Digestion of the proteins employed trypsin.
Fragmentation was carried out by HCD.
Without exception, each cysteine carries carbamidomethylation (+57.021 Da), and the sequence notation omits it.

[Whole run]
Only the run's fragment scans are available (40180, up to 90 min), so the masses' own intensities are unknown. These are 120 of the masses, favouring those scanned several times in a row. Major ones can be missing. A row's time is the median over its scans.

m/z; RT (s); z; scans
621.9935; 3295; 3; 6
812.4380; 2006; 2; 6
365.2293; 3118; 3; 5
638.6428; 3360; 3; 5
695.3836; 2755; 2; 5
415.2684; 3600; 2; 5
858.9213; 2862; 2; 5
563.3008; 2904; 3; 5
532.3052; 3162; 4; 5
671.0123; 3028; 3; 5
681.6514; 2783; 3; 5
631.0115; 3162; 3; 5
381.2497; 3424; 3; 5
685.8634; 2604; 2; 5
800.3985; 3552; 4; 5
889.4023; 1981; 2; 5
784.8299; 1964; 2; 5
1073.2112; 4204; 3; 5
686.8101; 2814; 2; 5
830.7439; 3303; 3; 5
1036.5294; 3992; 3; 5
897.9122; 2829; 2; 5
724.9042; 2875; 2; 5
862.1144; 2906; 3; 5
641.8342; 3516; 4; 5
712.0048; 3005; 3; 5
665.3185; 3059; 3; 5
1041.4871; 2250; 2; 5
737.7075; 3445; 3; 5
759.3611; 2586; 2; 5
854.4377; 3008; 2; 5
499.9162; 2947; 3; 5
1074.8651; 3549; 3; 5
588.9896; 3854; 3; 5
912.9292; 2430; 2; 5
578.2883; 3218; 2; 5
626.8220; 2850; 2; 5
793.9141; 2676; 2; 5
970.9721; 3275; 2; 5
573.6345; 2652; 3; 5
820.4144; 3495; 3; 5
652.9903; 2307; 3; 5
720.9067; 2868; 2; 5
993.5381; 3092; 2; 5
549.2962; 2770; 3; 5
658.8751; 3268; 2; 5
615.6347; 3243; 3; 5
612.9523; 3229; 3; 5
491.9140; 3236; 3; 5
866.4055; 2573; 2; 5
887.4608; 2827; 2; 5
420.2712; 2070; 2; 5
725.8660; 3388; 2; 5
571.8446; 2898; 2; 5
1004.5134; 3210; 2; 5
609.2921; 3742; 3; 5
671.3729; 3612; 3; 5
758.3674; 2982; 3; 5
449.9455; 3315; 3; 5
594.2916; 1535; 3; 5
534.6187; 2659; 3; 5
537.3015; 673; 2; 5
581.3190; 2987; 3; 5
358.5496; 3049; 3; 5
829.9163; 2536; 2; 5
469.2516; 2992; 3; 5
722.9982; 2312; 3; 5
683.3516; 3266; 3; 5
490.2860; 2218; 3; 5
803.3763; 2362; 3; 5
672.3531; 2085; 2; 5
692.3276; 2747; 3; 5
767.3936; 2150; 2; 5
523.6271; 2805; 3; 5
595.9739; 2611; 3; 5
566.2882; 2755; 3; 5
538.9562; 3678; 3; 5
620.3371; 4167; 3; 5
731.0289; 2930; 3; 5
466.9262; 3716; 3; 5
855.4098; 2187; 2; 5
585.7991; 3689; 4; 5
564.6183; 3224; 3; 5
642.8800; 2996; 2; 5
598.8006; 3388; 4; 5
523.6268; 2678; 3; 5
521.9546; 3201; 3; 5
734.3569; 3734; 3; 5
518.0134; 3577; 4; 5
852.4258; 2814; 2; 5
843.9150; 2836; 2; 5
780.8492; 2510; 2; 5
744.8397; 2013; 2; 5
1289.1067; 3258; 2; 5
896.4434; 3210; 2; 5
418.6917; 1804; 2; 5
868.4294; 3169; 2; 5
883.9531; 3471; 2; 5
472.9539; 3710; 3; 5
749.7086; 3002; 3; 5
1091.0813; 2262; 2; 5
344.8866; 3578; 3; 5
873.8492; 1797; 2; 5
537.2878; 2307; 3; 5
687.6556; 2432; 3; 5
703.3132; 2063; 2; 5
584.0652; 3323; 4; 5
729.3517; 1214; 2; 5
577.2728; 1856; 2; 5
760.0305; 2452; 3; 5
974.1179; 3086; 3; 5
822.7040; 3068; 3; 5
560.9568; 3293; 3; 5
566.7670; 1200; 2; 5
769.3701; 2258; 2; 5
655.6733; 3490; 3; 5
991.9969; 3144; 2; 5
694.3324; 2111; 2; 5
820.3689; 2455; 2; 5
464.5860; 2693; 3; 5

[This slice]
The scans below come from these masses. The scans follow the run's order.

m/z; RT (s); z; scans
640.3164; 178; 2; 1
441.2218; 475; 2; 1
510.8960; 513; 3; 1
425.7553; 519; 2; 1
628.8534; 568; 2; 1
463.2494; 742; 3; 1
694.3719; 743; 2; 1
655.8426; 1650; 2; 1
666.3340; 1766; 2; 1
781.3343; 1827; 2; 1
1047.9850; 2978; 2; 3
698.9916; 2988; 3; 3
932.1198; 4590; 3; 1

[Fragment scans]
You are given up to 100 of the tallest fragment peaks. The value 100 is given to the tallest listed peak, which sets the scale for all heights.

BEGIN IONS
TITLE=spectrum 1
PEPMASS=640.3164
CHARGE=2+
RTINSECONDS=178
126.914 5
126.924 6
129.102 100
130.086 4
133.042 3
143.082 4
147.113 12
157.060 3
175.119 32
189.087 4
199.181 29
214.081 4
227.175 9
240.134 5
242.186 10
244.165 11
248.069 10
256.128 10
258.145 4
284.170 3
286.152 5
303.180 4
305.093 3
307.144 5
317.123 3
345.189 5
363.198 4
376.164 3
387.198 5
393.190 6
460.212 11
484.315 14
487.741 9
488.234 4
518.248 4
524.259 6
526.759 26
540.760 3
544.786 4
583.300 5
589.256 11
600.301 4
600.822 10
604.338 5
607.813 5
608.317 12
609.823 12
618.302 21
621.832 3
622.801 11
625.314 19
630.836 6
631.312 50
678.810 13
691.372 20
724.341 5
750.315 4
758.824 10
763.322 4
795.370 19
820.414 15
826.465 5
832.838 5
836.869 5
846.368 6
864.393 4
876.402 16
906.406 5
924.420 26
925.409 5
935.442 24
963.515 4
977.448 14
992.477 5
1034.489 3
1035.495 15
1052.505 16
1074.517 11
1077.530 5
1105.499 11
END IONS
Ion assignments: 175.119 (y1 +R) | 303.180 (y2 +Q) | 604.338 (y5 +SLT) | 691.372 (y6 +S) | 820.414 (y7 +E) | 935.442 (y8 +D) | 189.087 (b2 +ST) | 345.189 (b3 +R) | 460.212 (b4 +D) | 589.256 (b5 +E) | 763.322 (b7 +SS) | 876.402 (b8 +L) | 977.448 (b9 +T) | 1105.499 (b10 +Q) | 286.152 (y2-NH3) | 387.198 (y3-NH3) | 1074.517 (y9-NH3) | 631.312 (precursor-H2O^2)
Best match: STRDESSLTQR
Reliability: near certain, 99%

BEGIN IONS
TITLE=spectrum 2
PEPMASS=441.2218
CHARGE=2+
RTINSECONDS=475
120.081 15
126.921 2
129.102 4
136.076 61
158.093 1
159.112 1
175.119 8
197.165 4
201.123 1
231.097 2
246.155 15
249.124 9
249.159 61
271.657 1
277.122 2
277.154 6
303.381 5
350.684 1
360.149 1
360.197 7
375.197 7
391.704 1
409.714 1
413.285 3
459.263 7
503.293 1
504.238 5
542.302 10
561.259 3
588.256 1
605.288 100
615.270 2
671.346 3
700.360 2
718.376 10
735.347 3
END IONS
Ion assignments: 175.119 (y1 +R) | 246.155 (y2 +A) | 375.197 (y3 +E) | 504.238 (y4 +E) | 605.288 (y5 +T) | 718.376 (y6 +I) | 277.154 (b2 +YI) | 158.093 (y1-NH3) | 588.256 (y5-NH3) | 700.360 (y6-H2O) | 350.684 (y6-H2O^2) | 249.159 (a2) | 231.097 (int TE) | 136.076 (immonium Y)
Best match: YITEEAR
Reliability: near certain, 99%

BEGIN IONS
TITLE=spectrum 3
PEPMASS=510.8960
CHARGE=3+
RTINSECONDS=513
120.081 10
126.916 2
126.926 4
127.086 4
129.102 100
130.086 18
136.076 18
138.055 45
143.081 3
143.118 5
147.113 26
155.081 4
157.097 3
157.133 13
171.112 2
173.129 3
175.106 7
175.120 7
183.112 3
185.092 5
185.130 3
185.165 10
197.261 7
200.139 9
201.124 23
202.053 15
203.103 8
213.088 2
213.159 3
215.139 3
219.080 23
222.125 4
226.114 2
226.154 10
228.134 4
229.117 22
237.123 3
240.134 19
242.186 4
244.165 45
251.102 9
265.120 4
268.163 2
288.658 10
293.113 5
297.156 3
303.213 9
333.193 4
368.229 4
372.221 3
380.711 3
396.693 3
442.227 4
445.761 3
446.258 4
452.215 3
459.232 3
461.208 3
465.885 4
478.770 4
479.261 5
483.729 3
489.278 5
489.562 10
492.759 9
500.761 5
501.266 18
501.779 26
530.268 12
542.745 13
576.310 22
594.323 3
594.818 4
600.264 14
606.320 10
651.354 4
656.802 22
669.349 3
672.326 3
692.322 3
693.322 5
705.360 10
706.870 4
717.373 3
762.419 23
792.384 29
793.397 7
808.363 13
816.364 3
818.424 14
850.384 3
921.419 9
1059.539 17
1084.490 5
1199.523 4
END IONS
Ion assignments: 175.120 (y1 +R) | 303.213 (y2 +K) | 489.278 (y4 +GE) | 576.310 (y5 +S) | 288.658 (y5^2) | 705.360 (y6 +E) | 792.384 (y7 +S) | 396.693 (y7^2) | 921.419 (y8 +E) | 461.208 (y8^2) | 1084.490 (y9 +Y) | 542.745 (y9^2) | 1199.523 (y10 +D) | 600.264 (y10^2) | 656.802 (y11^2 +L) | 219.080 (b2 +AM[Oxidation]) | 452.215 (y8-H2O^2) | 155.081 (b2-CH4SO) | 268.163 (b3-CH4SO) | 489.562 (precursor-CH4SO^3) | 136.076 (immonium Y)
Best match: AM[Oxidation]LDYESESGEKR
Reliability: near certain, 99%

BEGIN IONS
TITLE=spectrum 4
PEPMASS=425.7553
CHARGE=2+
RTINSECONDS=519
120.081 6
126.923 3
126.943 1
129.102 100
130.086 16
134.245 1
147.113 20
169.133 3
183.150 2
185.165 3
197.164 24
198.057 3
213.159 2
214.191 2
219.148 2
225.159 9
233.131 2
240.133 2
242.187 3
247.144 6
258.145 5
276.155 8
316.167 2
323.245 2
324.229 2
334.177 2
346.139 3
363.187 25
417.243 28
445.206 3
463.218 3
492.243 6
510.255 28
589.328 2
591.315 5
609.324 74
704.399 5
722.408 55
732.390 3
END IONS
Ion assignments: 147.113 (y1 +K) | 276.155 (y2 +E) | 363.187 (y3 +S) | 510.255 (y4 +F) | 609.324 (y5 +V) | 722.408 (y6 +I) | 242.187 (b2 +KI) | 704.399 (b6) | 129.102 (y1-H2O) | 130.086 (y1-NH3) | 258.145 (y2-H2O) | 492.243 (y4-H2O) | 591.315 (y5-H2O) | 225.159 (b2-NH3) | 323.245 (b3-H2O) | 324.229 (b3-NH3) | 214.191 (a2) | 417.243 (precursor-NH3^2) | 185.165 (int IV-CO) | 213.159 (int IV) | 219.148 (int VF-CO) | 247.144 (int VF) | 316.167 (int VFS-H2O) | 334.177 (int VFS) | 463.218 (int VFSE) | 120.081 (immonium F)
Best match: KIVFSEK
Reliability: near certain, 99%

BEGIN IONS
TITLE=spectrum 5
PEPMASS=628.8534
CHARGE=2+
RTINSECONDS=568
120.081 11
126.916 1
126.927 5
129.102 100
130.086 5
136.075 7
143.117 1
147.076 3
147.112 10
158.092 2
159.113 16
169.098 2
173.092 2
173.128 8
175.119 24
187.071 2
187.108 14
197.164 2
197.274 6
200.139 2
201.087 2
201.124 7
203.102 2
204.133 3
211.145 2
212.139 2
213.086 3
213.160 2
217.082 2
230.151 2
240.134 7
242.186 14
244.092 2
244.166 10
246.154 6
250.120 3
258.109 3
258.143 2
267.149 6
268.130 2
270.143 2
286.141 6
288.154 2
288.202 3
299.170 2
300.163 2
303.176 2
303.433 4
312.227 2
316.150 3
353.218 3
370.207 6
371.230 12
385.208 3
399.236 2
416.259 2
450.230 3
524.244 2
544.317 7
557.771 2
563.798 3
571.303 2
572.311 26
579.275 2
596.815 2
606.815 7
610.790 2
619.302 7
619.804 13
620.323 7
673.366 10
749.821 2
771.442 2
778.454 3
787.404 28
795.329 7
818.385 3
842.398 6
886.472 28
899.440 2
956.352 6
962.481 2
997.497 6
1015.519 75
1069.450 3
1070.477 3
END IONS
Ion assignments: 175.119 (y1 +R) | 303.176 (y2 +Q) | 416.259 (y3 +L) | 544.317 (y4 +Q) | 673.366 (y5 +E) | 787.404 (y6 +N) | 886.472 (y7 +V) | 1015.519 (y8 +E) | 572.311 (y9^2 +K) | 242.186 (b2 +LK) | 371.230 (b3 +E) | 158.092 (y1-NH3) | 399.236 (y3-NH3) | 385.208 (y6-H2O^2) | 997.497 (y8-H2O) | 563.798 (y9-NH3^2) | 353.218 (b3-H2O) | 370.207 (int QLQ)
Best match: LKEVNEQLQR
Reliability: near certain, 99%

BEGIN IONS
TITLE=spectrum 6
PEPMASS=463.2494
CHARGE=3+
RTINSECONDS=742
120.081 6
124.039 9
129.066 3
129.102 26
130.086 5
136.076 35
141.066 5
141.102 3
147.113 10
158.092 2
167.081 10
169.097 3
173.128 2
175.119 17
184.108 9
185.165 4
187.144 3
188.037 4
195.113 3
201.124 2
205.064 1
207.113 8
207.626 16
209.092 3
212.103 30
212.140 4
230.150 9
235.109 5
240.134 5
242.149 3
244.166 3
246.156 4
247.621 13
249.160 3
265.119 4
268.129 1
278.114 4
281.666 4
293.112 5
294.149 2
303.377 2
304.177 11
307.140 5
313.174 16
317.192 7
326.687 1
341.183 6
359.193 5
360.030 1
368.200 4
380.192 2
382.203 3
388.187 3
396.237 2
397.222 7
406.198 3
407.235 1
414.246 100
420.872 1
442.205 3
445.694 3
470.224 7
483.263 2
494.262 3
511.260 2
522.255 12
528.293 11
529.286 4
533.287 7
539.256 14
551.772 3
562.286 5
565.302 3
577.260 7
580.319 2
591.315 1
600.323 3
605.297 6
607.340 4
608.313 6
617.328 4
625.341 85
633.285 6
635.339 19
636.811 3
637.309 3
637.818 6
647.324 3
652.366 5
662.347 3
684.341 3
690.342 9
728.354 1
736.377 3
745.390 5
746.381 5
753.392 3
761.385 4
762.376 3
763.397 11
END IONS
Ion assignments: 175.119 (y1 +R) | 246.156 (y2 +A) | 317.192 (y3 +A) | 414.246 (y4 +P) | 207.626 (y4^2) | 528.293 (y5 +N) | 625.341 (y6 +P) | 313.174 (y6^2) | 230.150 (b2 +TK) | 359.193 (b3 +E) | 522.255 (b4 +Y) | 635.339 (b5 +L) | 763.397 (b6 +Q) | 382.203 (b6^2) | 158.092 (y1-NH3) | 396.237 (y4-H2O) | 397.222 (y4-NH3) | 511.260 (y5-NH3) | 608.313 (y6-NH3) | 736.377 (y7-NH3) | 212.140 (b2-H2O) | 341.183 (b3-H2O) | 617.328 (b5-H2O) | 745.390 (b6-H2O) | 494.262 (a4) | 607.340 (a5) | 141.102 (int PA-CO) | 169.097 (int PA) | 184.108 (int PN-CO) | 212.103 (int PN) | 240.134 (int PAA) | 242.149 (int LQ) | 265.119 (int EY-CO) | 293.112 (int EY) | 380.192 (int PNPA) | 388.187 (int EYL-H2O) | 406.198 (int EYL) | 136.076 (immonium Y)
Best match: TKEYLQPNPAAR
Reliability: near certain, 99%

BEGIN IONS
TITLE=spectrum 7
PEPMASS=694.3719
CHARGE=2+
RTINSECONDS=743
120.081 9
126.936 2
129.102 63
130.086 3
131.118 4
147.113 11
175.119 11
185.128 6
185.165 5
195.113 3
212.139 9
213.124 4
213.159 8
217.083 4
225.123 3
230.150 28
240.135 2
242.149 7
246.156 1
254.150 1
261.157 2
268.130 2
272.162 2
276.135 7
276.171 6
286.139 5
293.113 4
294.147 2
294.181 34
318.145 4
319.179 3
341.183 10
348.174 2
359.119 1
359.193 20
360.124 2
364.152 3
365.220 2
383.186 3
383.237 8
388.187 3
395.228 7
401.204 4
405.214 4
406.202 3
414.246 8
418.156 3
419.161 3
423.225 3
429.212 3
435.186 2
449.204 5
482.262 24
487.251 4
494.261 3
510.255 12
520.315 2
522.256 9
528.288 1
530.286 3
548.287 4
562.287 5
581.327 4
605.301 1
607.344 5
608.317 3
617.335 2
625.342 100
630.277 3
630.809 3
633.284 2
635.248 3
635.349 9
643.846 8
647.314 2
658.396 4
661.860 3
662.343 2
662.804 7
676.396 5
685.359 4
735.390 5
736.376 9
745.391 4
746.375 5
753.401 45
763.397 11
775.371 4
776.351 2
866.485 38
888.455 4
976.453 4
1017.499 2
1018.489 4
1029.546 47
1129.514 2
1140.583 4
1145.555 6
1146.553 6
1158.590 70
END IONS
The same neutral mass as scan 6, in a different charge state and at about the same time. The peaks in common include scan 6's b3, b4, b6, y1, y2, y4, y5 and y6.
Ion assignments: 175.119 (y1 +R) | 246.156 (y2 +A) | 414.246 (y4 +PA) | 528.288 (y5 +N) | 625.342 (y6 +P) | 753.401 (y7 +Q) | 866.485 (y8 +L) | 1029.546 (y9 +Y) | 1158.590 (y10 +E) | 643.846 (y11^2 +K) | 230.150 (b2 +TK) | 359.193 (b3 +E) | 522.256 (b4 +Y) | 763.397 (b6 +LQ) | 608.317 (y6-NH3) | 736.376 (y7-NH3) | 1140.583 (y10-H2O) | 212.139 (b2-H2O) | 213.124 (b2-NH3) | 341.183 (b3-H2O) | 617.335 (b5-H2O) | 745.391 (b6-H2O) | 746.375 (b6-NH3) | 494.261 (a4) | 685.359 (precursor-H2O^2) | 240.135 (int PAA) | 242.149 (int LQ) | 293.113 (int EY) | 405.214 (int YLQ)
Best match: TKEYLQPNPAAR
Reliability: near certain, 99%

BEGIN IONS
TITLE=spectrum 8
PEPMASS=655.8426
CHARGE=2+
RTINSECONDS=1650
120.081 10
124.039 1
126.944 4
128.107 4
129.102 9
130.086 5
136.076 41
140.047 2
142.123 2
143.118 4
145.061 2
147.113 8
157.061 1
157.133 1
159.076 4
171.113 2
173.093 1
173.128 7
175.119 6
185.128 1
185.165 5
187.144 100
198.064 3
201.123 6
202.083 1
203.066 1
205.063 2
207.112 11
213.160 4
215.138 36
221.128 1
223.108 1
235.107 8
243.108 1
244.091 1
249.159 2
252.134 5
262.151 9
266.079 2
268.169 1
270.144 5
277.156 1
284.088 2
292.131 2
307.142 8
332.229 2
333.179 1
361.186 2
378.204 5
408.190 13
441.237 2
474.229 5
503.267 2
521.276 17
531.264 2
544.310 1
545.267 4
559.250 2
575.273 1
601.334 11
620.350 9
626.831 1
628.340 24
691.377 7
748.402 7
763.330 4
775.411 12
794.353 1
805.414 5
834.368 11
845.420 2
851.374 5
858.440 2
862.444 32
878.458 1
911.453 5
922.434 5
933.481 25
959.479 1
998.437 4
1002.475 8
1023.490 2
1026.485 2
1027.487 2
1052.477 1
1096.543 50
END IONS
Ion assignments: 147.113 (y1 +K) | 307.142 (y2 +C) | 408.190 (y3 +T) | 521.276 (y4 +L) | 691.377 (y6 +AV) | 805.414 (y7 +N) | 862.444 (y8 +G) | 933.481 (y9 +A) | 1096.543 (y10 +Y) | 215.138 (b2 +TI) | 378.204 (b3 +Y) | 129.102 (y1-H2O) | 130.086 (y1-NH3) | 503.267 (y4-H2O) | 845.420 (y8-NH3) | 187.144 (a2) | 143.118 (int AV-CO) | 171.113 (int AV) | 185.165 (int VL-CO) | 207.112 (int YA-CO) | 213.160 (int VL) | 235.107 (int YA) | 243.108 (int AGN) | 249.159 (int IY-CO) | 277.156 (int IY) | 292.131 (int YAG) | 136.076 (immonium Y)
Best match: TIYAGNAVLTCK
Reliability: near certain, 99%

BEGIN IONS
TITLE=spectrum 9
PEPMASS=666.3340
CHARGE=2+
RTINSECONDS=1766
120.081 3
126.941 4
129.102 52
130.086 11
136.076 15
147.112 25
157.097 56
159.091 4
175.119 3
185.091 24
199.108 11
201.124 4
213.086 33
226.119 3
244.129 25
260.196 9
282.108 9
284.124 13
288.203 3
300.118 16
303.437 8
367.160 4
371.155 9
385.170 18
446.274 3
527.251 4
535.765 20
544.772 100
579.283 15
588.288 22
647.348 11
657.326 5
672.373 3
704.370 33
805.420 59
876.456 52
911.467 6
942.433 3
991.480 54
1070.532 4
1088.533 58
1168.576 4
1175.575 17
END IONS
Ion assignments: 147.112 (y1 +K) | 260.196 (y2 +I) | 446.274 (y3 +W) | 647.348 (y5 +NS) | 704.370 (y6 +G) | 805.420 (y7 +T) | 876.456 (y8 +A) | 991.480 (y9 +D) | 1088.533 (y10 +P) | 544.772 (y10^2) | 1175.575 (y11 +S) | 588.288 (y11^2) | 157.097 (b2 +GV) | 244.129 (b3 +S) | 527.251 (b6 +PDA) | 130.086 (y1-NH3) | 1070.532 (y10-H2O) | 535.765 (y10-H2O^2) | 579.283 (y11-H2O^2) | 226.119 (b3-H2O) | 129.102 (a2) | 657.326 (precursor-H2O^2) | 185.091 (int SP) | 213.086 (int PD) | 282.108 (int SPD-H2O) | 284.124 (int PDA) | 300.118 (int SPD) | 371.155 (int SPDA) | 385.170 (int PDAT) | 159.091 (immonium W)
Best match: GVSPDATGNSWIK
Reliability: near certain, 99%

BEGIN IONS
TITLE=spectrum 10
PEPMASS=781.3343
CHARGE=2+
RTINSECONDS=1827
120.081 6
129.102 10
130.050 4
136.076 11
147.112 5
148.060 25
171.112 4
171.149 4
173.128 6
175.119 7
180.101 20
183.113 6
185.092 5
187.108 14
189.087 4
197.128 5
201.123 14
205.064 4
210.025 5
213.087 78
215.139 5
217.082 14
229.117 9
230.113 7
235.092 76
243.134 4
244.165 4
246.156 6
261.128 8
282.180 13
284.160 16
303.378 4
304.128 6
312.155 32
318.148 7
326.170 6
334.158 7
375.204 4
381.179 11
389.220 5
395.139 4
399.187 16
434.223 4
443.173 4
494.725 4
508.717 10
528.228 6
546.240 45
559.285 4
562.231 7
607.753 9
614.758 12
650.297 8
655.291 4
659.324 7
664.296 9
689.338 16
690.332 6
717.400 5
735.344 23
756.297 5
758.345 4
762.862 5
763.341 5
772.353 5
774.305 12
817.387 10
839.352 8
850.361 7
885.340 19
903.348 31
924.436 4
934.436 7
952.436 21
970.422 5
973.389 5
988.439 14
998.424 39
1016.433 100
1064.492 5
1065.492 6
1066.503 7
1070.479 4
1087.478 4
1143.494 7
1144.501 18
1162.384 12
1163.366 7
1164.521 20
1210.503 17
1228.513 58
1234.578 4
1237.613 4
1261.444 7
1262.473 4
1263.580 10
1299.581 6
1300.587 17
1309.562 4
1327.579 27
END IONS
Ion assignments: 148.060 (y1 +E) | 235.092 (y2 +S) | 334.158 (y3 +V) | 546.240 (y5 +PD) | 659.324 (y6 +L) | 562.231 (b4) | 774.305 (b6 +PD) | 903.348 (b7 +E) | 1016.433 (b8 +L) | 508.717 (b8^2) | 1228.513 (b10 +PD) | 614.758 (b10^2) | 1327.579 (b11 +V) | 664.296 (b11^2) | 130.050 (y1-H2O) | 217.082 (y2-H2O) | 528.228 (y5-H2O) | 756.297 (b6-H2O) | 839.352 (b7-CH4SO) | 885.340 (b7-H2O) | 443.173 (b7-H2O^2) | 952.436 (b8-CH4SO) | 998.424 (b8-H2O) | 1164.521 (b10-CH4SO) | 1210.503 (b10-H2O) | 1263.580 (b11-CH4SO) | 1309.562 (b11-H2O) | 655.291 (b11-H2O^2) | 988.439 (a8) | 1299.581 (a11) | 185.092 (int PD-CO) | 187.108 (int VS) | 213.087 (int PD) | 215.139 (int EL-CO) | 243.134 (int EL) | 312.155 (int PDV) | 326.170 (int LPD) | 399.187 (int PDVS)
Best match: EEM[Oxidation]RPDELPDVSE
Reliability: near certain, 99%

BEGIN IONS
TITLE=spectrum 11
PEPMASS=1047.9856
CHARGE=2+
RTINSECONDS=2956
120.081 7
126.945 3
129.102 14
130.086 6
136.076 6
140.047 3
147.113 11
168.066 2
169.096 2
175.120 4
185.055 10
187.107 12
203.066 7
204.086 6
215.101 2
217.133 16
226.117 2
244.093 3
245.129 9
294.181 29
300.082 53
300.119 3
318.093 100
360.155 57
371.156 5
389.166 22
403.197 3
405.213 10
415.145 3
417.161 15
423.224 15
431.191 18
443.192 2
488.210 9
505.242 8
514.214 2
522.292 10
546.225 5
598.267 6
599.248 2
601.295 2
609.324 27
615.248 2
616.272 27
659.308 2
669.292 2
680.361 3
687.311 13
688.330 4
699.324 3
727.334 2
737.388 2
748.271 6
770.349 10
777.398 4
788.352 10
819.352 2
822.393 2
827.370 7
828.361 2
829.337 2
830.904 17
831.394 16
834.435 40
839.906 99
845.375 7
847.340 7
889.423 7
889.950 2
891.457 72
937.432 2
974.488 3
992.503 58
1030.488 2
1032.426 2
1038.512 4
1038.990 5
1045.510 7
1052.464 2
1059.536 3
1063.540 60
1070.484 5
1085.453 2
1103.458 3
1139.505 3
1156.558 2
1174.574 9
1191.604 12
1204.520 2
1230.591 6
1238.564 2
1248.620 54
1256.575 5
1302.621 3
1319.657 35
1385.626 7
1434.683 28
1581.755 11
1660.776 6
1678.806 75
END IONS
Ion assignments: 147.113 (y1 +K) | 294.181 (y2 +F) | 423.224 (y3 +E) | 522.292 (y4 +V) | 609.324 (y5 +S) | 680.361 (y6 +A) | 737.388 (y7 +G) | 834.435 (y8 +P) | 891.457 (y9 +G) | 992.503 (y10 +T) | 1063.540 (y11 +A) | 1191.604 (y12 +Q) | 1248.620 (y13 +G) | 1319.657 (y14 +A) | 1434.683 (y15 +D) | 1581.755 (y16 +F) | 1678.806 (y17 +P) | 839.906 (y17^2) | 203.066 (b2 +DS) | 318.093 (b3 +D) | 417.161 (b4 +V) | 514.214 (b5 +P) | 847.340 (b8 +FDA) | 1032.426 (b10 +GQ) | 1103.458 (b11 +A) | 1204.520 (b12 +T) | 129.102 (y1-H2O) | 130.086 (y1-NH3) | 405.213 (y3-H2O) | 974.488 (y10-H2O) | 1174.574 (y12-NH3) | 1302.621 (y14-NH3) | 830.904 (y17-H2O^2) | 831.394 (y17-NH3^2) | 185.055 (b2-H2O) | 300.082 (b3-H2O) | 829.337 (b8-H2O) | 1085.453 (b11-H2O) | 389.166 (a4) | 819.352 (a8) | 169.096 (int SV-H2O) | 187.107 (int SV) | 215.101 (int DV) | 217.133 (int PF-CO) | 226.117 (int PGA) | 244.093 (int DAG) | 245.129 (int PF) | 360.155 (int PFD) | 431.191 (int PFDA) | 488.210 (int PFDAG) | 616.272 (int PFDAGQ) | 120.081 (immonium F)
Best match: DSDVPFDAGQATGPGASVEFK
Reliability: near certain, 99%

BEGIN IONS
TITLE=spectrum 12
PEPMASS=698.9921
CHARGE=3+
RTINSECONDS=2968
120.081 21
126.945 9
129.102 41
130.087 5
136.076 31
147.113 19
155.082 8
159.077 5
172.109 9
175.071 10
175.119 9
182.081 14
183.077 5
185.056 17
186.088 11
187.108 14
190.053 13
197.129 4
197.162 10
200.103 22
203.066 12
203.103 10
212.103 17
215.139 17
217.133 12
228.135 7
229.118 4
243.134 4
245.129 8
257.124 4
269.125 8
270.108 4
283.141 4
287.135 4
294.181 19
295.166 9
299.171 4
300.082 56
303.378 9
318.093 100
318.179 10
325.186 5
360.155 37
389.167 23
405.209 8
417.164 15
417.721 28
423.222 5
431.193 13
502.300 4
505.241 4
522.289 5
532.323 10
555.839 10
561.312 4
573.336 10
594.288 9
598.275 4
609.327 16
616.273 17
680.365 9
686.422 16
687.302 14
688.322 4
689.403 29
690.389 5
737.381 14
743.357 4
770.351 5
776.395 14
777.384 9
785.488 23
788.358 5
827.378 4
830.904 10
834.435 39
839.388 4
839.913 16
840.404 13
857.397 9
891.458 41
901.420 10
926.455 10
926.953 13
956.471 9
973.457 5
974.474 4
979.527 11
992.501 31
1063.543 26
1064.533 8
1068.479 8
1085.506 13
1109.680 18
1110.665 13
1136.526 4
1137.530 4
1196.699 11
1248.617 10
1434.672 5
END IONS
The same neutral mass as scan 11, at another charge and at about the same time. Shared peaks include scan 11's y7, y8, y9, y10, y11, y13, y15 and y17^2.
Ion assignments: 147.113 (y1 +K) | 294.181 (y2 +F) | 423.222 (y3 +E) | 522.289 (y4 +V) | 609.327 (y5 +S) | 680.365 (y6 +A) | 737.381 (y7 +G) | 834.435 (y8 +P) | 417.721 (y8^2) | 891.458 (y9 +G) | 992.501 (y10 +T) | 1063.543 (y11 +A) | 1248.617 (y13 +GQ) | 1434.672 (y15 +DA) | 839.913 (y17^2 +PF) | 203.066 (b2 +DS) | 318.093 (b3 +D) | 417.164 (b4 +V) | 129.102 (y1-H2O) | 130.087 (y1-NH3) | 405.209 (y3-H2O) | 830.904 (y17-H2O^2) | 185.056 (b2-H2O) | 300.082 (b3-H2O) | 175.071 (a2) | 389.167 (a4) | 155.082 (int GP) | 159.077 (int TG) | 172.109 (int QA-CO) | 186.088 (int GQ) | 187.108 (int SV) | 197.129 (int VP) | 200.103 (int QA) | 212.103 (int GPG) | 217.133 (int PF-CO) | 229.118 (int VE) | 245.129 (int PF) | 257.124 (int AGQ) | 283.141 (int GPGA) | 360.155 (int PFD) | 431.193 (int PFDA) | 616.273 (int PFDAGQ) | 120.081 (immonium F)
Best match: DSDVPFDAGQATGPGASVEFK
Reliability: near certain, 99%

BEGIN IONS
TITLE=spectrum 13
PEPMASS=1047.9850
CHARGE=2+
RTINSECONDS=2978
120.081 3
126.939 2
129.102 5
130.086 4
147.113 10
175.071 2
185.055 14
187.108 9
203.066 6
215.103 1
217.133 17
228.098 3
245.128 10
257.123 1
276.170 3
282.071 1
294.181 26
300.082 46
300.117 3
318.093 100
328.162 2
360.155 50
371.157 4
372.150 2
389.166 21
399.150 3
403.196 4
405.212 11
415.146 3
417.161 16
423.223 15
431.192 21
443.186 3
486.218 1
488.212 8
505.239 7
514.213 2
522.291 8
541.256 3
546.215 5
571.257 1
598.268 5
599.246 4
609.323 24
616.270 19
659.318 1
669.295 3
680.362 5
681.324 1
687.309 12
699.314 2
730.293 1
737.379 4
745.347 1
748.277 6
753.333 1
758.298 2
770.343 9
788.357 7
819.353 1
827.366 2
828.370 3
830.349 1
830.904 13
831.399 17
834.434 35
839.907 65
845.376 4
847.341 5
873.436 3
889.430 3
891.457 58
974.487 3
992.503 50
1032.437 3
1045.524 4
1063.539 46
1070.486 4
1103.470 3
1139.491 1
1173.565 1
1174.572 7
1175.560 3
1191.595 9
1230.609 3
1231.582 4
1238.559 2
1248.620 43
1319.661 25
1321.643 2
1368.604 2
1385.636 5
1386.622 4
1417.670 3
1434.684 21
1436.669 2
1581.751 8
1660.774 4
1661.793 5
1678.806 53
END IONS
The same neutral mass as scan 12, at another charge and at about the same time. The peaks in common include that scan's y7, y8, y9, y10, y11, y13, y15 and y17^2.
Ion assignments: 147.113 (y1 +K) | 294.181 (y2 +F) | 423.223 (y3 +E) | 522.291 (y4 +V) | 609.323 (y5 +S) | 680.362 (y6 +A) | 737.379 (y7 +G) | 834.434 (y8 +P) | 891.457 (y9 +G) | 992.503 (y10 +T) | 1063.539 (y11 +A) | 1191.595 (y12 +Q) | 1248.620 (y13 +G) | 1319.661 (y14 +A) | 1434.684 (y15 +D) | 1581.751 (y16 +F) | 1678.806 (y17 +P) | 839.907 (y17^2) | 203.066 (b2 +DS) | 318.093 (b3 +D) | 417.161 (b4 +V) | 514.213 (b5 +P) | 847.341 (b8 +FDA) | 1103.470 (b11 +GQA) | 129.102 (y1-H2O) | 130.086 (y1-NH3) | 276.170 (y2-H2O) | 405.212 (y3-H2O) | 974.487 (y10-H2O) | 1045.524 (y11-H2O) | 1174.572 (y12-NH3) | 1230.609 (y13-H2O) | 1231.582 (y13-NH3) | 830.904 (y17-H2O^2) | 831.399 (y17-NH3^2) | 185.055 (b2-H2O) | 300.082 (b3-H2O) | 399.150 (b4-H2O) | 758.298 (b7-H2O) | 175.071 (a2) | 389.166 (a4) | 486.218 (a5) | 819.353 (a8) | 187.108 (int SV) | 215.103 (int DV) | 217.133 (int PF-CO) | 245.128 (int PF) | 257.123 (int AGQ) | 328.162 (int AGQA) | 360.155 (int PFD) | 372.150 (int DAGQ) | 431.192 (int PFDA) | 488.212 (int PFDAG) | 616.270 (int PFDAGQ) | 120.081 (immonium F)
Best match: DSDVPFDAGQATGPGASVEFK
Reliability: near certain, 99%

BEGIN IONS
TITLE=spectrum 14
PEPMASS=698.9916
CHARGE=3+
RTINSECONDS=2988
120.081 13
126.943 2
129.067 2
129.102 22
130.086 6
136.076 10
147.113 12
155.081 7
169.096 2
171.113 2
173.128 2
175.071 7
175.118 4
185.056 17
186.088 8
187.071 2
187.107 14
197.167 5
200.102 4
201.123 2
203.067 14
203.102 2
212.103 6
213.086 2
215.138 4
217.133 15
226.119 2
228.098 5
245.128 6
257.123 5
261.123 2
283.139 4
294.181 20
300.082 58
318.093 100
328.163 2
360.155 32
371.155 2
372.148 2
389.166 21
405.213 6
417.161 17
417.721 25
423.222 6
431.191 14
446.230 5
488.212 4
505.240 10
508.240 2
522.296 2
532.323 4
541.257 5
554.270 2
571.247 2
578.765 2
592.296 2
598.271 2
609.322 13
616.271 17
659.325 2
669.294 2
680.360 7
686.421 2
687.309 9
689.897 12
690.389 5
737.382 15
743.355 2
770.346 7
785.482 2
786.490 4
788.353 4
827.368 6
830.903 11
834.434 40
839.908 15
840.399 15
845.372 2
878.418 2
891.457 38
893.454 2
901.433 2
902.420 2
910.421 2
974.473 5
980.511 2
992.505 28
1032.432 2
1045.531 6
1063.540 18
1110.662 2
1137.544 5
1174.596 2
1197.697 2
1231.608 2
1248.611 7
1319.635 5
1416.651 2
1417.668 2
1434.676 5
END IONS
The same precursor as scan 12 and at about the same time. The peaks in common include scan 12's y8, y8^2, y9, y10, y11, y13, y15 and y17^2.
Ion assignments: 147.113 (y1 +K) | 294.181 (y2 +F) | 423.222 (y3 +E) | 522.296 (y4 +V) | 609.322 (y5 +S) | 680.360 (y6 +A) | 737.382 (y7 +G) | 834.434 (y8 +P) | 417.721 (y8^2) | 891.457 (y9 +G) | 446.230 (y9^2) | 992.505 (y10 +T) | 1063.540 (y11 +A) | 1248.611 (y13 +GQ) | 1434.676 (y15 +DA) | 839.908 (y17^2 +PF) | 203.067 (b2 +DS) | 318.093 (b3 +D) | 417.161 (b4 +V) | 1032.432 (b10) | 129.102 (y1-H2O) | 130.086 (y1-NH3) | 405.213 (y3-H2O) | 592.296 (y5-NH3) | 1045.531 (y11-H2O) | 1231.608 (y13-NH3) | 1417.668 (y15-NH3) | 830.903 (y17-H2O^2) | 185.056 (b2-H2O) | 300.082 (b3-H2O) | 175.071 (a2) | 389.166 (a4) | 129.067 (int AG) | 155.081 (int GP) | 169.096 (int SV-H2O) | 186.088 (int GQ) | 187.071 (int DA) | 187.107 (int SV) | 200.102 (int QA) | 212.103 (int GPG) | 217.133 (int PF-CO) | 226.119 (int PGA) | 245.128 (int PF) | 257.123 (int AGQ) | 283.139 (int GPGA) | 328.163 (int AGQA) | 360.155 (int PFD) | 372.148 (int DAGQ) | 431.191 (int PFDA) | 488.212 (int PFDAG) | 616.271 (int PFDAGQ) | 120.081 (immonium F)
Best match: DSDVPFDAGQATGPGASVEFK
Reliability: near certain, 99%

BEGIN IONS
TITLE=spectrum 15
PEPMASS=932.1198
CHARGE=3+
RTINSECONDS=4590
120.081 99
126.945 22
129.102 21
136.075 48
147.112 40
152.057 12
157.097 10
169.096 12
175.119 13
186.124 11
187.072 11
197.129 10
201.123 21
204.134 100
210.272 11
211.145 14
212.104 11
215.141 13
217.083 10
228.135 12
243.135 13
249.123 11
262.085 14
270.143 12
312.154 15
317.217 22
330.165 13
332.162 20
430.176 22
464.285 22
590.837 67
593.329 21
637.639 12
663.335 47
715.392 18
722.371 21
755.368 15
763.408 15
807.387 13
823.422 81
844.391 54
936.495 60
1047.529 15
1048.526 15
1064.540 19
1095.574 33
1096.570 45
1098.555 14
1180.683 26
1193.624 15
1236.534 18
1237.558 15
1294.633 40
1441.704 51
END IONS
Ion assignments: 147.112 (y1 +K) | 204.134 (y2 +G) | 317.217 (y3 +L) | 464.285 (y4 +F) | 593.329 (y5 +E) | 722.371 (y6 +E) | 823.422 (y7 +T) | 936.495 (y8 +L) | 1294.633 (y11 +TEQ) | 1441.704 (y12 +F) | 201.123 (b2 +IS) | 330.165 (b3 +E) | 807.387 (b7) | 129.102 (y1-H2O) | 186.124 (y2-H2O) | 1047.529 (y9-NH3) | 312.154 (b3-H2O) | 217.083 (int SE) | 228.135 (int LN) | 243.135 (int EL) | 249.123 (int FT) | 262.085 (int NM[Oxidation]) | 120.081 (immonium F) | 136.075 (immonium Y) | 1048.526 (y9-NH3+i)
Best match: ISELNSYVNM[Oxidation]SVFTEQLTEEFLGK
Reliability: near certain, 99%

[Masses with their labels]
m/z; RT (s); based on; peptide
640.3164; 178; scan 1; STRDESSLTQR
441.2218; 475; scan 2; YITEEAR
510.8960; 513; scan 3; AM[Oxidation]LDYESESGEKR
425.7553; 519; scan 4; KIVFSEK
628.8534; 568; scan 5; LKEVNEQLQR
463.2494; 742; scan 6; TKEYLQPNPAAR
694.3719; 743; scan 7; TKEYLQPNPAAR
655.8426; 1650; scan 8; TIYAGNAVLTCK
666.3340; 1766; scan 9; GVSPDATGNSWIK
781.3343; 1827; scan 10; EEM[Oxidation]RPDELPDVSE
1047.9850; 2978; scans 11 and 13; DSDVPFDAGQATGPGASVEFK
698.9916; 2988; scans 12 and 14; DSDVPFDAGQATGPGASVEFK
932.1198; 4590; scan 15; ISELNSYVNM[Oxidation]SVFTEQLTEEFLGK